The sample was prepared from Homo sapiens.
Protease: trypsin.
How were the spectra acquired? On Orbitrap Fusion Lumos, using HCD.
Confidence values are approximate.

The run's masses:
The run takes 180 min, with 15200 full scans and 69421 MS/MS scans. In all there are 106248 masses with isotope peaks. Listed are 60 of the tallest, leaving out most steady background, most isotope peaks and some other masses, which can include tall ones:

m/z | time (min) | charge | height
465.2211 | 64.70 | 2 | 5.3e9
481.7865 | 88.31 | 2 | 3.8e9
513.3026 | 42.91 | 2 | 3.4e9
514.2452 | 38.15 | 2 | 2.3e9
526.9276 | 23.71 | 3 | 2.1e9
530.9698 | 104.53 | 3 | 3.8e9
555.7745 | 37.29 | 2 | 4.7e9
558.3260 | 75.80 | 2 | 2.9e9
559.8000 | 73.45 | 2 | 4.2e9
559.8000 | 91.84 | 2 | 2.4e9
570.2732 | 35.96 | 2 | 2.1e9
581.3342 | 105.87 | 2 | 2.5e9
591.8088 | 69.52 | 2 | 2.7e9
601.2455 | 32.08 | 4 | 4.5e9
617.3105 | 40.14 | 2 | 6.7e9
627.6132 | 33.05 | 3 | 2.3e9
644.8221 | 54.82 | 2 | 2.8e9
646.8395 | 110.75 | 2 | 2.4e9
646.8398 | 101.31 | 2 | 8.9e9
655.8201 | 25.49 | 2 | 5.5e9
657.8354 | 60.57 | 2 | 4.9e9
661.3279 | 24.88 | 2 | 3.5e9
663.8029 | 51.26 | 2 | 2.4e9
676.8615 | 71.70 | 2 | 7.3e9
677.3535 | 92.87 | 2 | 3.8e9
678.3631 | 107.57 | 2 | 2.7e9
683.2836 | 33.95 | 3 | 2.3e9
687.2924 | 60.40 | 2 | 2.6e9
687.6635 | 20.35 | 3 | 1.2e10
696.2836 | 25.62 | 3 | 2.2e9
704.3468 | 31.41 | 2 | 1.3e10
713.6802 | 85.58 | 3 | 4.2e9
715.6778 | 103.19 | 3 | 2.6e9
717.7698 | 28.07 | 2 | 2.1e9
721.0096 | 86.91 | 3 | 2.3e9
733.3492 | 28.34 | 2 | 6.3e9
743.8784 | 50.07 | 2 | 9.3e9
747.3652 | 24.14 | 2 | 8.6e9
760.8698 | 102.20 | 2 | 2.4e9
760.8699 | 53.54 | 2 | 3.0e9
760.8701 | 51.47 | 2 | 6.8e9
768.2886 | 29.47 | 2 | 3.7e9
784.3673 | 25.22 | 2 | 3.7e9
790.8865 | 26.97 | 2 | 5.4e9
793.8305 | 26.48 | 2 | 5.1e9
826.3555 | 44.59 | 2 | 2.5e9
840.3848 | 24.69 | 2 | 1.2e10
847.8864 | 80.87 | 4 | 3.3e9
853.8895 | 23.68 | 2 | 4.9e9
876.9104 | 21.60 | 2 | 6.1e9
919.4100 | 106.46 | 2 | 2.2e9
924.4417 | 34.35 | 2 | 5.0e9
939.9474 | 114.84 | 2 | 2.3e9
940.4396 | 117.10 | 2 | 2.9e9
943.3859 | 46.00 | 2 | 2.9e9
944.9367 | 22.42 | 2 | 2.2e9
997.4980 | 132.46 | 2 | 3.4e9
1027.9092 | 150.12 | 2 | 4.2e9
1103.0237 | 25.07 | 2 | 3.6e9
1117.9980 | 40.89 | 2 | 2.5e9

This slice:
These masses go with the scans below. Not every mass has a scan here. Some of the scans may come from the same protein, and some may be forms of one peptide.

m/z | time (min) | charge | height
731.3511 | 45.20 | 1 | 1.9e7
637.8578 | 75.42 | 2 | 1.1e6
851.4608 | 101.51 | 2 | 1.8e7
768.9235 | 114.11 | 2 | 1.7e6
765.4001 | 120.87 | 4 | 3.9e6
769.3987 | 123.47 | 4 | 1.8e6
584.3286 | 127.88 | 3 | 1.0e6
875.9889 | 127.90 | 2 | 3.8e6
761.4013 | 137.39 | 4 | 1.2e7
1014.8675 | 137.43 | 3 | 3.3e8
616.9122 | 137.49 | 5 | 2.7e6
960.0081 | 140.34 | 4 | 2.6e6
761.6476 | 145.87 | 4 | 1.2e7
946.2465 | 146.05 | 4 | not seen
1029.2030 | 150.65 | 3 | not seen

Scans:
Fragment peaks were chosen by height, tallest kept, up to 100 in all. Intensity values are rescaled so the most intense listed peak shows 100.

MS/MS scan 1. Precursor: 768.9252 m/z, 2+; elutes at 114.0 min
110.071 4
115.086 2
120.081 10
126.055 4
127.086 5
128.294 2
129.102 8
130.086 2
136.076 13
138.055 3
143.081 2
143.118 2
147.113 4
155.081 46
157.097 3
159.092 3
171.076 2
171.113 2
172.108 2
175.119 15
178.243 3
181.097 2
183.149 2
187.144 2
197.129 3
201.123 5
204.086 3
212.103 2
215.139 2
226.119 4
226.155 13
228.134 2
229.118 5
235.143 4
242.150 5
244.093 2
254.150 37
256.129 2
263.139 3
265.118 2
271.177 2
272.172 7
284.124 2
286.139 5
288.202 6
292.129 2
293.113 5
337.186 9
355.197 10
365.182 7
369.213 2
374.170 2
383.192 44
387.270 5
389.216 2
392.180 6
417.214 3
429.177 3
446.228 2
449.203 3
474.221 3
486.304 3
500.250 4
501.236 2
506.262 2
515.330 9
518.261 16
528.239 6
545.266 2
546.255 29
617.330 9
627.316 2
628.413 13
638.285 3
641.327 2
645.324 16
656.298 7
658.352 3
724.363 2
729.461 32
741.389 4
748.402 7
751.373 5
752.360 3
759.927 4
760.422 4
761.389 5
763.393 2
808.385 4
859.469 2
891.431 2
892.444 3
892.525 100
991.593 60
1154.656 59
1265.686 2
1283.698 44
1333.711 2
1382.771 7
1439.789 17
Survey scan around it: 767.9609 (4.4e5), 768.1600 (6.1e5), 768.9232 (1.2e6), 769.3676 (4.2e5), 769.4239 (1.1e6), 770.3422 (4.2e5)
Suggested sequence: PGVEYVYTIQVLR, probability 99%
What each peak is: y_7 at 892.525 | y_8 at 991.593 | y_9 at 1154.656 | b_2 at 155.081 | b_4 at 383.192 | y_10 at 1283.698 | b_3 at 254.150 | y_6 at 729.461 | b_5 at 546.255 | y_12 at 1439.789 | a_5 at 518.261 | b_6 at 645.324 | y_1 at 175.119 | immonium Y at 136.076 | y_5 at 628.413 | a_3 at 226.155 | a_4 at 355.197 | a_6 at 617.330 | y_4 at 515.330 | int GV-CO at 129.102 | y_11 at 1382.771 | b_4-H2O at 365.182 | int VEY at 392.180 | b_5-H2O at 528.239 | y_2 at 288.202 | a_2 at 127.086 | int GVE at 286.139 | int VE at 229.118 | y_3 at 387.270 | int VE-CO at 201.123 | int EY at 293.113 | int IQ at 242.150 | b_7 at 808.385 | int YV-CO at 235.143 | int GV at 157.097 | int TI-H2O at 197.129 | int YV at 263.139 | int GVEY at 449.203 | int YT at 265.118 | y_10-H2O at 1265.686 | int VEY-H2O at 374.170 | int TI-CO at 187.144 | int YTIQ at 506.262 | int TI at 215.139 | b_8-H2O at 891.431 | b_6-H2O at 627.316 | y_2-NH3 at 271.177 | int QV at 228.134

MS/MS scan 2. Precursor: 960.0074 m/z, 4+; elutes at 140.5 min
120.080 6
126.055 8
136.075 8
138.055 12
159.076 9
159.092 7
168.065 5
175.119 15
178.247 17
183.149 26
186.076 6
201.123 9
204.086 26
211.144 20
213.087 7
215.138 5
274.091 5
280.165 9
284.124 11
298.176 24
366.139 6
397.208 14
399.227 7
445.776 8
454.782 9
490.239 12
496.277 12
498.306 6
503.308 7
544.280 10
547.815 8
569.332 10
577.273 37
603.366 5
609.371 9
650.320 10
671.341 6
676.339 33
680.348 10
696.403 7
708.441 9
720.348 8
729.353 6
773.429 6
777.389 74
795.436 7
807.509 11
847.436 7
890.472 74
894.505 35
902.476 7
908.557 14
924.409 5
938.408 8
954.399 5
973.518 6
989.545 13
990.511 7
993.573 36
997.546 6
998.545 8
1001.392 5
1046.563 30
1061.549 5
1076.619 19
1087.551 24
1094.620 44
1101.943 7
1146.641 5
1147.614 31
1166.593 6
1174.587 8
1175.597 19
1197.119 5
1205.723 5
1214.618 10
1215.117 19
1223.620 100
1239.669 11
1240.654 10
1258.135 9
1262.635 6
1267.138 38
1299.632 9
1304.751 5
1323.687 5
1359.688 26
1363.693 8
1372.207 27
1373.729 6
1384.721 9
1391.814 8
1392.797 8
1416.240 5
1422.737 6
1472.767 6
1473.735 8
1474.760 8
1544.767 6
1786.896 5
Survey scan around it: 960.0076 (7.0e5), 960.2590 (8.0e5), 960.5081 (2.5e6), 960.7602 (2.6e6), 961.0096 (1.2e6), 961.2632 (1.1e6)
Suggested sequence: DAPIVNK[Carbamidomethyl]VVTPLSPPTNLHLEANPDTGVLTVSWER, probability 70%
What each peak is: y_22(2+) at 1223.620 | y_7 at 890.472 | y_6 at 777.389 | b_10 at 1094.620 | y_23(2+) at 1267.138 | y_4 at 577.273 | b_9 at 993.573 | b_8 at 894.505 | y_5 at 676.339 | y_10 at 1147.614 | y_9 at 1046.563 | y_25(2+) at 1372.207 | y_12 at 1359.688 | int PI-CO at 183.149 | int VTP at 298.176 | int PI at 211.144 | y_22-NH3(2+) at 1215.117 | b_10-H2O at 1076.619 | y_1 at 175.119 | b_4 at 397.208 | y_8 at 989.545 | y_3 at 490.239 | b_5 at 496.277 | b_3 at 284.124 | b_23(2+) at 1239.669 | y_12(2+) at 680.348 | y_22-H2O(2+) at 1214.618 | int VTP-H2O at 280.165 | y_23-H2O(2+) at 1258.135 | int VT at 201.123 | int PIVNK[Carbamidomethyl] at 609.371 | int PIVNK[Carbamidomethyl]V at 708.441 | a_2 at 159.076 | y_25-NH3(2+) at 1363.693 | b_10(2+) at 547.815 | y_13 at 1473.735 | b_7 at 795.436 | int PD at 213.087 | b_13(2+) at 696.403 | immonium W at 159.092 | int TPLS at 399.227 | y_26(2+) at 1422.737 | int VNK[Carbamidomethyl]V at 498.306 | y_14 at 1544.767 | y_12-H2O(2+) at 671.341 | y_11 at 1262.635 | int LT at 215.138 | y_24(2+) at 1323.687 | b_12 at 1304.751 | y_16 at 1786.896 | b_27-NH3(2+) at 1416.240

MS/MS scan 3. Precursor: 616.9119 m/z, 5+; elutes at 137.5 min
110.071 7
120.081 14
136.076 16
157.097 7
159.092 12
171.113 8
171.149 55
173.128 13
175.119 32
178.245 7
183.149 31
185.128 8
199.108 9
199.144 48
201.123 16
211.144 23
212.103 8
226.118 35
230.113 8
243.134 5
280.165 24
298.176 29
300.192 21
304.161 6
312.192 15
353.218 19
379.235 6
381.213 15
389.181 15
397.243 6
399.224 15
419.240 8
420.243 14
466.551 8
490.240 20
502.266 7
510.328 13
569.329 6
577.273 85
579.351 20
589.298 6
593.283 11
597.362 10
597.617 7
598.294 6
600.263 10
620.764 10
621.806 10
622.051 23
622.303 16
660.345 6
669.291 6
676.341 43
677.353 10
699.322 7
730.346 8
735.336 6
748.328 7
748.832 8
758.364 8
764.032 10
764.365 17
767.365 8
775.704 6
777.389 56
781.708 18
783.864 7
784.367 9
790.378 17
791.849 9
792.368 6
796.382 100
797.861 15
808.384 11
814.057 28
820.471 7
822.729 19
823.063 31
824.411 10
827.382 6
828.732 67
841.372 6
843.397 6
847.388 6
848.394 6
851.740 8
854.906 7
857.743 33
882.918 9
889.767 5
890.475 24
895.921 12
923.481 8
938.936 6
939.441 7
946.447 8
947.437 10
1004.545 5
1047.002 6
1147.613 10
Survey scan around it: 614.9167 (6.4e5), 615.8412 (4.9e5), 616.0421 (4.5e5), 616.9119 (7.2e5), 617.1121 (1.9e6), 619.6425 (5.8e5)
Suggested sequence: VVTPLSPPTNLHLEANPDTGVLTVSWER with a calcium ion in place of two protons (+37.947 Da); the site is not settled, probability 90%
What each peak is: y_21(3+) at 796.382 | y_4 at 577.273 | y_22(3+) at 828.732 | y_6 at 777.389 | a_2 at 171.149 | b_2 at 199.144 | y_5 at 676.341 | y_23(3+) at 857.743 | y_1 at 175.119 | int PL-CO at 183.149 | int VTP at 298.176 | y_7 at 890.475 | int VTP-H2O at 280.165 | int PL at 211.144 | b_3 at 300.192 | y_3 at 490.240 | b_6-H2O at 579.351 | y_20(3+) iso1 at 764.365 | int VT at 201.123 | int TPL at 312.192 | int TPLS at 399.224 | int VT-CO at 173.128 | b_5 at 510.328 | immonium W at 159.092 | y_20(3+) at 764.032 | y_10 at 1147.613 | b_6 at 597.362 | int TP at 199.108 | y_19(3+) at 730.346 | int TP-CO at 171.113 | int NP at 212.103 | immonium H at 110.071 | int GV at 157.097 | y_12(2+) at 699.322 | y_2 at 304.161 | b_4-H2O at 379.235 | b_4 at 397.243 | int PPTNLH at 660.345 | int LE at 243.134

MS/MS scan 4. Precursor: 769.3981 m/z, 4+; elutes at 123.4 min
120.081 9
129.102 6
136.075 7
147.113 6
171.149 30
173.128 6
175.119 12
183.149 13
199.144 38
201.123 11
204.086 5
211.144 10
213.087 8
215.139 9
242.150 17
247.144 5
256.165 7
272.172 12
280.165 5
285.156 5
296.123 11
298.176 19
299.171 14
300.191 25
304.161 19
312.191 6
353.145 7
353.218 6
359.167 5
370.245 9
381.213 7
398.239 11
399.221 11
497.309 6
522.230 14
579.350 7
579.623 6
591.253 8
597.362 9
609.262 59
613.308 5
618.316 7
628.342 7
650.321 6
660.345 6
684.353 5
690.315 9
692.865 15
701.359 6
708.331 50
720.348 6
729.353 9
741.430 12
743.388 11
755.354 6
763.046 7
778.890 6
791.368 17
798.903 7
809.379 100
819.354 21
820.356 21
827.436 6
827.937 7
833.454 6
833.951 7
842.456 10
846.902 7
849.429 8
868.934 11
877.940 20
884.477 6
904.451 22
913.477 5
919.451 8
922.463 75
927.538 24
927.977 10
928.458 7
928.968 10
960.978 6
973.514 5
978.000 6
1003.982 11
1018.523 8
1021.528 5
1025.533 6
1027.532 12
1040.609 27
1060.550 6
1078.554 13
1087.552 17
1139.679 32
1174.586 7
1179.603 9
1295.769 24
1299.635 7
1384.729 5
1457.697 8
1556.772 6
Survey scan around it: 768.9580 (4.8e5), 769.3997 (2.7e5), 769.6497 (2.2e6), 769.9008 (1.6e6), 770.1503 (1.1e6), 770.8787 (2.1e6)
Relative to scan 3, the neutral mass is about 5.96 Da lighter. Recurring here: scan 3's b_2, b_3, b_6, y_1 and y_2.
Suggested sequence: VVTPLSPPTNLHLEANPDTGVLTVSW[Dioxidation]ER, probability 90%
What each peak is: y_6 at 809.379 | y_7 at 922.463 | y_4 at 609.262 | y_5 at 708.331 | b_2 at 199.144 | a_2 at 171.149 | b_3 at 300.191 | y_7-H2O at 904.451 | y_2 at 304.161 | int VTP at 298.176 | y_6-H2O at 791.368 | y_3 at 522.230 | int PL-CO at 183.149 | y_9 at 1078.554 | y_1 at 175.119 | b_20(2+) at 1027.532 | int VT at 201.123 | int TPLS at 399.221 | b_16(2+) at 842.456 | int PL at 211.144 | int LT at 215.139 | y_10 at 1179.603 | y_5-H2O at 690.315 | b_6 at 597.362 | y_4-H2O at 591.253 | b_20-H2O(2+) at 1018.523 | int PD at 213.087 | b_16-NH3(2+) at 833.951 | b_6-H2O at 579.350 | b_16-H2O(2+) at 833.454 | int VT-CO at 173.128 | int PPTNLH at 660.345 | y_9-H2O at 1060.550 | int TPL at 312.191 | precursor(3+) at 1025.533 | int VTP-H2O at 280.165 | y_8 at 1021.528

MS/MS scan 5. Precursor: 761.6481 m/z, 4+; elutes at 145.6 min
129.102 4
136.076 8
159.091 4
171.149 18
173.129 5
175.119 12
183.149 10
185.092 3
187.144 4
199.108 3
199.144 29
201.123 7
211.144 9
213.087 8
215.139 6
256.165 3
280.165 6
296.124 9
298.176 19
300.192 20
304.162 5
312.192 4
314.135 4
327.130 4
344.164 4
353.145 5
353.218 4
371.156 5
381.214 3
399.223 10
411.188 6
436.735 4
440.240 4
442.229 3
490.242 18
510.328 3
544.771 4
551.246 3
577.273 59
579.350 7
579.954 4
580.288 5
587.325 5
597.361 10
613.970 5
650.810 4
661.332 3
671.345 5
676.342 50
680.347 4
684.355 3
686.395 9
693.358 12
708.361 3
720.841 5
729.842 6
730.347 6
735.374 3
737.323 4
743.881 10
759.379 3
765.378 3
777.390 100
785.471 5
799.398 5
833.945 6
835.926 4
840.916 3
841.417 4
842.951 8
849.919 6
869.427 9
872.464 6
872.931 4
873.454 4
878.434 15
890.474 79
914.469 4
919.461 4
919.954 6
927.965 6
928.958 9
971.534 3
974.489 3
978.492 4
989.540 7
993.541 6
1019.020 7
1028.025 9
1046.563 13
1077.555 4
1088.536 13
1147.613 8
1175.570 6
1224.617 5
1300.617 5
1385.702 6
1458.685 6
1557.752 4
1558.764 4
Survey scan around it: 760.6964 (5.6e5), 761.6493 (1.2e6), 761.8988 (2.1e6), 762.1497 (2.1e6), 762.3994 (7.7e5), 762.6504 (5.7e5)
Compared with scan 4, this peptide measures about 31.00 Da lighter. Recurring here: that scan's b_2, b_3, b_6, y_1 and y_2.
Suggested sequence: VVTPLSPPTN[Deamidated]LHLEANPDTGVLTVSWER, probability 75% or VVTPLSPPTNLHLEAN[Deamidated]PDTGVLTVSWER, probability 15%
The doubt is over which residue is modified.
What each peak is (first sequence): y_6 at 777.390 | y_7 at 890.474 | y_4 at 577.273 | y_5 at 676.342 | b_2 at 199.144 | b_3 at 300.192 | int VTP at 298.176 | a_2 at 171.149 | y_3 at 490.242 | y_9 at 1046.563 | y_1 at 175.119 | int PL-CO at 183.149 | b_6 at 597.361 | int TPLS at 399.223 | int PL at 211.144 | int PTN[Deamidated]-H2O at 296.124 | b_20(2+) at 1028.025 | int PD at 213.087 | y_10 at 1147.613 | b_16(2+) at 842.951 | y_8 at 989.540 | b_6-H2O at 579.350 | int VT at 201.123 | y_18(2+) at 1019.020 | b_16-H2O(2+) at 833.945 | y_7-H2O at 872.464 | int VTP-H2O at 280.165 | int PPTN[Deamidated] at 411.188 | int LT at 215.139 | int VT-CO at 173.129 | y_12-H2O(2+) at 671.345 | int PDTG at 371.156 | y_2 at 304.162 | int NPD at 327.130 | int TPL at 312.192 | int PTN[Deamidated] at 314.135 | b_21(2+) at 1077.555 | y_7-H2O(2+) at 436.735 | immonium W at 159.091 | int LT-CO at 187.144 | y_7-NH3 at 873.454 | y_12(2+) at 680.347 | int TP at 199.108 | int SP at 185.092 | b_5 at 510.328 | y_6-H2O at 759.379 | y_8-H2O at 971.534 | int PPTN[Deamidated]LH at 661.332

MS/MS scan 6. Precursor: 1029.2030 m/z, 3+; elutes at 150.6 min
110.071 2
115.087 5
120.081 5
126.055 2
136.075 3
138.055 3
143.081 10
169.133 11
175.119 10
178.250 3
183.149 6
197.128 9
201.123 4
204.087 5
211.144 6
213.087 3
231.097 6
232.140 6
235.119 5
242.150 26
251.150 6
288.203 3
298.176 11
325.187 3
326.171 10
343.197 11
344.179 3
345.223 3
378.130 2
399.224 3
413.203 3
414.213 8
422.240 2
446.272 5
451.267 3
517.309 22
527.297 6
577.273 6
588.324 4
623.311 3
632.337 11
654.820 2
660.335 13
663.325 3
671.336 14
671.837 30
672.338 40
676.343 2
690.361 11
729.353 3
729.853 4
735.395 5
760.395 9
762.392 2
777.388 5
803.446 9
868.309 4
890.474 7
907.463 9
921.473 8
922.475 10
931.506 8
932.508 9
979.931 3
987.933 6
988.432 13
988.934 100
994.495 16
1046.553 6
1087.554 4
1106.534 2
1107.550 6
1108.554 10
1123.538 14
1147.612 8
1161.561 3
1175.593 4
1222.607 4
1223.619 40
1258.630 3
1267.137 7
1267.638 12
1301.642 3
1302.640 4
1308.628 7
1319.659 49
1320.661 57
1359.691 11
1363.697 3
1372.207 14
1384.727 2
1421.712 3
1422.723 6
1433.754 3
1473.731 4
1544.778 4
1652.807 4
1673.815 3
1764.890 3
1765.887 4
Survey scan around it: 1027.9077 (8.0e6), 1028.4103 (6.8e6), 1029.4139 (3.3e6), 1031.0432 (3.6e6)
Relative to scan 3, this peptide measures about 5.06 Da heavier. Recurring here: scan 3's y_1, y_4, y_5, y_6, y_7 and y_10.
Suggested sequence: [Carbamyl]-VVTPLSPPTNLHLEANPDTGVLTVSWER, probability 90%
What each peak is: y_22(2+) at 1223.619 | y_12-NH3(2+) iso1 at 672.338 | y_12-NH3(2+) at 671.837 | b_2 at 242.150 | y_25(2+) at 1372.207 | y_23(2+) iso1 at 1267.638 | b_3 at 343.197 | int VTP at 298.176 | y_12 at 1359.691 | y_1 at 175.119 | b_1 at 143.081 | y_10 at 1147.612 | y_23(2+) at 1267.137 | y_7 at 890.474 | y_4 at 577.273 | y_9 at 1046.553 | y_26(2+) at 1422.723 | y_6 at 777.388 | a_1 at 115.087 | y_14 at 1544.778 | y_13 at 1473.731 | b_3-H2O at 325.187 | y_25-NH3(2+) at 1363.697 | y_11-NH3(2+) at 623.311 | y_15 at 1673.815 | int TPLS at 399.224 | y_23-NH3(2+) at 1258.630 | y_5 at 676.343 | immonium H at 110.071 | b_4-H2O at 422.240

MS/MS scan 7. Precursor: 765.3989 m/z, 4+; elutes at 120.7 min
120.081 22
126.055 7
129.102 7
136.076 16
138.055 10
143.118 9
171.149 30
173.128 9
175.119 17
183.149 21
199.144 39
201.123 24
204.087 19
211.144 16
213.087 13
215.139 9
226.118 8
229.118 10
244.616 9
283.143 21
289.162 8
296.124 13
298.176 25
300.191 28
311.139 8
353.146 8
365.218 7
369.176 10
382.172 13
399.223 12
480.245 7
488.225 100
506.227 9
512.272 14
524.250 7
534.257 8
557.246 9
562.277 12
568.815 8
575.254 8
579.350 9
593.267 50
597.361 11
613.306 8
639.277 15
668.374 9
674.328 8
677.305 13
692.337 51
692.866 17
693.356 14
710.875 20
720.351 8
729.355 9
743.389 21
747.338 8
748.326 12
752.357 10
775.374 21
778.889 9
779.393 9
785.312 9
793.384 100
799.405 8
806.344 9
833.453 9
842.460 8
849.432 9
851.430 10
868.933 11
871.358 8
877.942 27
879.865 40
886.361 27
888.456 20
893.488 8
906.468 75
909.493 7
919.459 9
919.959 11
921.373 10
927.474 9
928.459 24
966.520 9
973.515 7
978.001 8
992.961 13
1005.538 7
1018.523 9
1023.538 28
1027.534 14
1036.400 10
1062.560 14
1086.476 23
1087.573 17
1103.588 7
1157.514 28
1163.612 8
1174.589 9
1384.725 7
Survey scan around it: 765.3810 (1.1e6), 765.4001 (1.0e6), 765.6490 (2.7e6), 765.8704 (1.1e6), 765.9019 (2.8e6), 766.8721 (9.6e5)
Suggested sequence: VVTPLSPPTNLHLEANPDTGVLTVSW[Oxidation]ER, probability 40%
What each peak is: y_3-H2O at 488.225 | y_6 at 793.384 | y_7 at 906.468 | y_5 at 692.337 | y_4 at 593.267 | b_2 at 199.144 | a_2 at 171.149 | b_3 at 300.191 | int VTP at 298.176 | int VT at 201.123 | y_6-H2O at 775.374 | int PL-CO at 183.149 | y_7-H2O at 888.456 | y_1 at 175.119 | int PL at 211.144 | y_9 at 1062.560 | b_20(2+) at 1027.534 | int PD at 213.087 | int TPLS at 399.223 | b_6 at 597.361 | b_6-H2O at 579.350 | y_21-NH3(2+) at 1174.589 | int LT at 215.139 | b_16-H2O(2+) at 833.453 | int VT-CO at 173.128 | y_3-H2O(2+) at 244.616 | b_20-H2O(2+) at 1018.523 | y_4-H2O at 575.254 | y_10 at 1163.612 | b_16(2+) at 842.460 | y_5-H2O at 674.328 | y_8 at 1005.538

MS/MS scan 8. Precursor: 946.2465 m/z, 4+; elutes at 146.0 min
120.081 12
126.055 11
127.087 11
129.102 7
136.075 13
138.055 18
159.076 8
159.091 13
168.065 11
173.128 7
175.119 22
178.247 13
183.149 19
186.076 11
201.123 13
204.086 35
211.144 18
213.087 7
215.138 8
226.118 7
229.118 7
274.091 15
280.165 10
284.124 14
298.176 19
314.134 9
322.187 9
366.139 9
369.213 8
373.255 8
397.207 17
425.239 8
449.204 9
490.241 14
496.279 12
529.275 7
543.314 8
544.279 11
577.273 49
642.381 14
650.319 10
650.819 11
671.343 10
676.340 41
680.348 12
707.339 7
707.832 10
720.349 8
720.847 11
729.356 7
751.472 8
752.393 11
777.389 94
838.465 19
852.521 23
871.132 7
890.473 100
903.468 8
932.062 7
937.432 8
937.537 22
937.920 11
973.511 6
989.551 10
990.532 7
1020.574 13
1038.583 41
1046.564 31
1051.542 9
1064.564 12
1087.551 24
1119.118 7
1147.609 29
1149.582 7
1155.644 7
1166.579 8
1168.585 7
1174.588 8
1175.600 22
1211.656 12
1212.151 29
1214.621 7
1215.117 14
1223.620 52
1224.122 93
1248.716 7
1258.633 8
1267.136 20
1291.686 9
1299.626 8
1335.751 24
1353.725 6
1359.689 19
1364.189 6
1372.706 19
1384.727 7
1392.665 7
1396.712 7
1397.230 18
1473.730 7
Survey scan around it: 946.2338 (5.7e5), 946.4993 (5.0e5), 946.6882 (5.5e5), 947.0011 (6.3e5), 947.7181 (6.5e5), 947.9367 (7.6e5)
Suggested sequence: DAPIVN[Deamidated]KVVTPLSPPTNLHLEAN[Deamidated]PDTGVLTVSWER, probability 35% or DAPIVN[Deamidated]KVVTPLSPPTNLHLEANPDTGVLTVSWER at M+1, probability 30% or DAPIVN[Deamidated]KVVTPLSPPTN[Deamidated]LHLEANPDTGVLTVSWER, probability 30%
What each peak is (first sequence): y_7 at 890.473 | y_6 at 777.389 | y_22(2+) at 1224.122 | y_4 at 577.273 | b_10 at 1038.583 | y_5 at 676.340 | y_9 at 1046.564 | y_10 at 1147.609 | b_23(2+) at 1212.151 | b_13 at 1335.751 | b_9 at 937.537 | y_1 at 175.119 | y_21(2+) at 1175.600 | int VTP at 298.176 | y_12 at 1359.689 | int PI-CO at 183.149 | b_8 at 838.465 | y_25(2+) at 1372.706 | int PI at 211.144 | b_27(2+) at 1397.230 | b_4 at 397.207 | y_3 at 490.241 | b_3 at 284.124 | y_22-H2O(2+) at 1215.117 | int VT at 201.123 | immonium W at 159.091 | b_10-H2O at 1020.574 | b_5 at 496.279 | y_12(2+) at 680.348 | int VTP-H2O at 280.165 | y_8 at 989.551 | y_12-H2O(2+) at 671.343 | int PDT at 314.134 | int PIVN[Deamidated] at 425.239 | int LT at 215.138 | y_23-H2O(2+) at 1258.633 | a_4 at 369.213 | y_21-H2O(2+) at 1166.579 | a_2 at 159.076 | int N[Deamidated]P at 213.087 | y_13-NH3(2+) at 729.356 | int VT-CO at 173.128 | b_21(2+) at 1119.118 | b_12 at 1248.716 | y_25-NH3(2+) at 1364.189

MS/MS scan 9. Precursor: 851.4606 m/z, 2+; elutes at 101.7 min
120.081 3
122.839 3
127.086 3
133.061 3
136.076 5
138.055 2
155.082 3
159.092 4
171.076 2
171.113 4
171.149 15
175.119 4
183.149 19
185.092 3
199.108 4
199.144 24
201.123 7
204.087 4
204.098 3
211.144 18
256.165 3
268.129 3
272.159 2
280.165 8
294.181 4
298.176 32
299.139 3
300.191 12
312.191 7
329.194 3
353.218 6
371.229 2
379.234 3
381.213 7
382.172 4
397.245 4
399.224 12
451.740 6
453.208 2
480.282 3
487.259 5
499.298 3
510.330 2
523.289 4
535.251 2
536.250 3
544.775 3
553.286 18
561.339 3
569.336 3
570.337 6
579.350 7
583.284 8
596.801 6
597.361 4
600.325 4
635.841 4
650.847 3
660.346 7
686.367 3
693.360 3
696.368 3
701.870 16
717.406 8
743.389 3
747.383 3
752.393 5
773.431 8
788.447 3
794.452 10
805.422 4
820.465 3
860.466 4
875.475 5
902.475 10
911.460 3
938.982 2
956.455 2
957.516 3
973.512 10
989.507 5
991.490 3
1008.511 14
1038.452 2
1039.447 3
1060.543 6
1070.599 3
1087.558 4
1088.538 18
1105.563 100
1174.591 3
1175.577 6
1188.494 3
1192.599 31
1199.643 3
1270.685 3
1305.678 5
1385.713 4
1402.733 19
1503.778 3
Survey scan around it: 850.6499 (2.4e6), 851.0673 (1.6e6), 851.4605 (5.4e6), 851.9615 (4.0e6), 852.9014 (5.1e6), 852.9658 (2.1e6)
Against scan 4, this peptide measures about 1372.66 Da lighter. The peaks in common include that scan's b_2, b_3 and b_6.
Suggested sequence: VVTPLSPPTNLHLEAN, probability 99%
What each peak is: y_10 at 1105.563 | int VTP at 298.176 | y_11 at 1192.599 | b_2 at 199.144 | y_13 at 1402.733 | int PL-CO at 183.149 | y_10(2+) at 553.286 | int PL at 211.144 | y_10-NH3 at 1088.538 | y_13(2+) at 701.870 | a_2 at 171.149 | y_9 at 1008.511 | int TPLS at 399.224 | b_3 at 300.191 | y_5 at 583.284 | int VTP-H2O at 280.165 | b_6-H2O at 579.350 | int PPTNLH at 660.346 | int TPL at 312.191 | int VT at 201.123 | y_11-NH3 at 1175.577 | y_11(2+) at 596.801 | y_12 at 1305.678 | y_14(2+) at 752.393 | int TP at 199.108 | y_13-NH3 at 1385.713 | b_6 at 597.361 | int PPTNL at 523.289 | b_4 at 397.245 | int TP-CO at 171.113 | int TPL-H2O at 294.181 | y_10-H2O at 1087.558 | y_13-NH3(2+) at 693.360 | y_8 at 911.460 | y_9-NH3 at 991.490 | y_14 at 1503.778 | b_4-H2O at 379.234 | y_10-NH3(2+) at 544.775 | y_14-H2O(2+) at 743.389 | y_2 at 204.098 | int SP at 185.092 | y_6 at 696.368 | y_1 at 133.061 | y_11-H2O at 1174.591 | b_5 at 510.330

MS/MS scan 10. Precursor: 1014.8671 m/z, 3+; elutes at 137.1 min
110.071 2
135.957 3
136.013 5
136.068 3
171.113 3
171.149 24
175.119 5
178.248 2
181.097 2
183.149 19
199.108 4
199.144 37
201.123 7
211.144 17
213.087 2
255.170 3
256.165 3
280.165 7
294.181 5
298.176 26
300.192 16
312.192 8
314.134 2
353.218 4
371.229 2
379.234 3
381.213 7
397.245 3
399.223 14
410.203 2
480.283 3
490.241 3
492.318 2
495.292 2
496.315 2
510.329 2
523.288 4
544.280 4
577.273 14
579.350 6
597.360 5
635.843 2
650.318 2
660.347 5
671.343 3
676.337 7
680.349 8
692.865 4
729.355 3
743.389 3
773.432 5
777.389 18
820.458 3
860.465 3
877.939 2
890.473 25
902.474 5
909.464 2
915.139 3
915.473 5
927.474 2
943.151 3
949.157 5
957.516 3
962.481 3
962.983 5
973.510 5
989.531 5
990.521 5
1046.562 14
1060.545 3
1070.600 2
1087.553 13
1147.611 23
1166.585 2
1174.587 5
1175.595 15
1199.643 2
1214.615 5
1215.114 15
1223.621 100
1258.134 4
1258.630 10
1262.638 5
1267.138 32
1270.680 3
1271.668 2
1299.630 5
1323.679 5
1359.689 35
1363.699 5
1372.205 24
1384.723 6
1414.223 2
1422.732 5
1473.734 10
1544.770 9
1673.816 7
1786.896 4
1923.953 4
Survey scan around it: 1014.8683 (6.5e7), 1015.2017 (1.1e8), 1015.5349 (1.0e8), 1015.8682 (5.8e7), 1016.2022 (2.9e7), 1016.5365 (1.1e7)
Compared with scan 4, the neutral mass is about 31.98 Da lighter. Shared peaks include that scan's b_2, b_3, b_6 and y_1. Shifted by that mass: that scan's y_3 to 490.241, y_4 to 577.273, y_5 to 676.337, y_6 to 777.389, y_7 to 890.473.
Suggested sequence: VVTPLSPPTNLHLEANPDTGVLTVSWER, probability 99%
What each peak is: y_22(2+) at 1223.621 | b_2 at 199.144 | y_12 at 1359.689 | y_23(2+) at 1267.138 | int VTP at 298.176 | y_7 at 890.473 | a_2 at 171.149 | y_25(2+) at 1372.205 | y_10 at 1147.611 | int PL-CO at 183.149 | y_6 at 777.389 | int PL at 211.144 | b_3 at 300.192 | y_22-NH3(2+) at 1215.114 | y_9 at 1046.562 | int TPLS at 399.223 | y_4 at 577.273 | y_13 at 1473.734 | y_23-NH3(2+) at 1258.630 | y_14 at 1544.770 | y_12(2+) at 680.349 | int TPL at 312.192 | int VTP-H2O at 280.165 | y_15 at 1673.816 | y_5 at 676.337 | int VT at 201.123 | b_6-H2O at 579.350 | y_22-H2O(2+) at 1214.615 | y_11 at 1262.638 | y_25-NH3(2+) at 1363.699 | y_25(3+) iso1 at 915.473 | b_6 at 597.360 | y_1 at 175.119 | y_24(2+) at 1323.679 | int PPTNLH at 660.347 | y_26(2+) at 1422.732 | int TPL-H2O at 294.181 | y_17(2+) iso1 at 962.983 | y_16 at 1786.896 | int TP at 199.108 | int PPTNL at 523.288 | y_23-H2O(2+) at 1258.134 | y_17 at 1923.953 | y_3 at 490.241 | y_17(2+) at 962.481 | y_12-H2O(2+) at 671.343 | int TP-CO at 171.113 | b_4-H2O at 379.234 | b_4 at 397.245 | y_25(3+) at 915.139 | int PPTN at 410.203 | int TGVL at 371.229 | b_5 at 510.329 | int PDT at 314.134 | y_26-NH3(2+) at 1414.223 | b_5-H2O at 492.318 | y_21-NH3(2+) at 1166.585 | immonium H at 110.071 | int TP-H2O at 181.097 | int PD at 213.087

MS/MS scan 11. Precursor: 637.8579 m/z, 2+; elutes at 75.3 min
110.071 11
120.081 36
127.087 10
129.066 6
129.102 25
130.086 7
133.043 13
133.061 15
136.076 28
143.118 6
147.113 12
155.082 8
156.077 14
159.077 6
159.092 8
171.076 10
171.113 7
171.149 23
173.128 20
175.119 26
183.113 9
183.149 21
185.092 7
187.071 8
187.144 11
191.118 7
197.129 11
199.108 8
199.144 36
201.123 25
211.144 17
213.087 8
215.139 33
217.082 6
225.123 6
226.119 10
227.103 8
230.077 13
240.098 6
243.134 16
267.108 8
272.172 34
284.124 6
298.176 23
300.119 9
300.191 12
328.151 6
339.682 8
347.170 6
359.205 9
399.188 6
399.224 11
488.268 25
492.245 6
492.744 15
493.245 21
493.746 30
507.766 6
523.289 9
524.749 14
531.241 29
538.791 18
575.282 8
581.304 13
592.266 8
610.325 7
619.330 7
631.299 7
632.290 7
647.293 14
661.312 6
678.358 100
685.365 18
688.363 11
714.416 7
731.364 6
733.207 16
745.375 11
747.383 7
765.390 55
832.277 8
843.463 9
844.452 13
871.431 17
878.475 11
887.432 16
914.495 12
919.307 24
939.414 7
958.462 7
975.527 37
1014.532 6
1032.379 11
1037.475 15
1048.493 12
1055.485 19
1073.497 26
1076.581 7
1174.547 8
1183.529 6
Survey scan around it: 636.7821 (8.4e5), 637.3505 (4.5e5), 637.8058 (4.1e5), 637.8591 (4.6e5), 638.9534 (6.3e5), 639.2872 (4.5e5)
Relative to scan 9, this peptide measures about 427.21 Da lighter. The peaks in common include scan 9's b_2 and b_3. Moved by the same mass, divided by the ion's charge: that scan's y_5 to 156.077 (y_1 here), y_9 to 581.304 (y_5 here), y_10 to 678.358 (y_6 here), y_10(2+) to 339.682 (y_6(2+) here), y_11 to 765.390 (y_7 here).
Suggested sequence: VVTPLSPPTNLH, probability 99%
What each peak is: y_6 at 678.358 | y_7 at 765.390 | y_9 at 975.527 | b_2 at 199.144 | y_9(2+) at 488.268 | a_2 at 171.149 | int VTP at 298.176 | y_10(2+) at 538.791 | y_1 at 156.077 | y_5 at 581.304 | b_3 at 300.191 | y_8 at 878.475 | immonium H at 110.071 | int TPLS at 399.224 | int PPTNL at 523.289 | y_6(2+) at 339.682 | y_7-H2O at 747.383 | y_10 at 1076.581

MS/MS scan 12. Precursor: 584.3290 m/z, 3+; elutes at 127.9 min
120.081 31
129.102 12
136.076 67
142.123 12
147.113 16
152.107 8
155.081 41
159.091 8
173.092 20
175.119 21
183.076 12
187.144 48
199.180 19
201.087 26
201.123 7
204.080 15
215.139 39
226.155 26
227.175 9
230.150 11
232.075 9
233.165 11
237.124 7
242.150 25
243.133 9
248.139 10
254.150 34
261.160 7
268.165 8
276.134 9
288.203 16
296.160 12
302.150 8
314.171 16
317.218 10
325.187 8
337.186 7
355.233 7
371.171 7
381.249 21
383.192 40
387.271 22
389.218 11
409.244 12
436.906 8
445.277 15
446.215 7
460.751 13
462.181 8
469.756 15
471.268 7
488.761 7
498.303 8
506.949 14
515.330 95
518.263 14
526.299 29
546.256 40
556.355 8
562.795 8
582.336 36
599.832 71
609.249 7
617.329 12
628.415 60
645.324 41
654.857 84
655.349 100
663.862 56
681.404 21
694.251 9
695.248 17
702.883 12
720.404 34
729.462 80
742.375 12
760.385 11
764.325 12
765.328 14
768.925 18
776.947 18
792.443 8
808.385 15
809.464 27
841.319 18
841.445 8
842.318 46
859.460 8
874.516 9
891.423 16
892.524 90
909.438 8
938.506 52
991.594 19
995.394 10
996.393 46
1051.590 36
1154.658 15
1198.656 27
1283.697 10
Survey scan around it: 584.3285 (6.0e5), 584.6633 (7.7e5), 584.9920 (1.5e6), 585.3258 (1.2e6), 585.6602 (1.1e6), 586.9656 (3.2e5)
Relative to scan 1, the neutral mass is about 214.13 Da heavier. The peaks in common include scan 1's y_3, y_4, y_5, y_6, y_7, y_8, y_9 and y_10. Moved by the same mass: that scan's b_5 to 760.385 (b_7 here), b_6 to 859.460 (b_8 here).
Suggested sequence: LTPGVEYVYTIQVLR, probability 99%
What each peak is: y_4 at 515.330 | y_7 at 892.524 | y_6 at 729.462 | immonium Y at 136.076 | y_5 at 628.415 | a_2 at 187.144 | int PGVEYV at 645.324 | int PGVEY at 546.256 | int PGVE at 383.192 | b_2 at 215.139 | y_12(2+) at 720.404 | int PGV at 254.150 | y_3 at 387.271 | y_1 at 175.119 | y_8 at 991.594 | y_13(2+) at 768.925 | y_2 at 288.203 | y_9 at 1154.658 | b_7-H2O at 742.375 | b_7 at 760.385 | y_10 at 1283.697 | y_7-H2O at 874.516 | b_8-H2O at 841.445 | b_8 at 859.460 | y_4-NH3 at 498.303

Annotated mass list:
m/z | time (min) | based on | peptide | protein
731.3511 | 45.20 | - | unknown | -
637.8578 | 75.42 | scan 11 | VVTPLSPPTNLH | FN1
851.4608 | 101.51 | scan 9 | VVTPLSPPTNLHLEAN | FN1
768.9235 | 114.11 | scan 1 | PGVEYVYTIQVLR | FN1
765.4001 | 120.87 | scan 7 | VVTPLSPPTNLHLEANPDTGVLTVSW[Oxidation]ER (only a guess) | FN1, if the peptide is right
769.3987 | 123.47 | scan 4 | VVTPLSPPTNLHLEANPDTGVLTVSW[Dioxidation]ER | FN1
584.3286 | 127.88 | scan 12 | LTPGVEYVYTIQVLR | FN1
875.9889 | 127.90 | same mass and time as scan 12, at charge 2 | LTPGVEYVYTIQVLR | FN1
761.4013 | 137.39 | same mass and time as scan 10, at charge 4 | VVTPLSPPTNLHLEANPDTGVLTVSWER | FN1
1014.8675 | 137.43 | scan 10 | VVTPLSPPTNLHLEANPDTGVLTVSWER | FN1
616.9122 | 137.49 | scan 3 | VVTPLSPPTNLHLEANPDTGVLTVSWER plus a calcium ion in place of two protons (+37.947 Da), site not determined | FN1
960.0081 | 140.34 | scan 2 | DAPIVNK[Carbamidomethyl]VVTPLSPPTNLHLEANPDTGVLTVSWER (uncertain) | FN1, if the peptide is right
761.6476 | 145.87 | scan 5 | VVTPLSPPTN[Deamidated]LHLEANPDTGVLTVSWER (site uncertain) | FN1
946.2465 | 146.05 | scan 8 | DAPIVN[Deamidated]KVVTPLSPPTNLHLEAN[Deamidated]PDTGVLTVSWER (modification uncertain) | FN1
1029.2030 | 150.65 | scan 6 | [Carbamyl]-VVTPLSPPTNLHLEANPDTGVLTVSWER | FN1

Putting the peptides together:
- Scans 1, 3, 4, 5, 6, 8, 9, 10, 11 and 12: 6 peptides of Fibronectin (FN1, P02751). These scans cover residues 1143-1157 and 1163-1197 of its 2477 residues. Scans 2 and 7 may belong here too.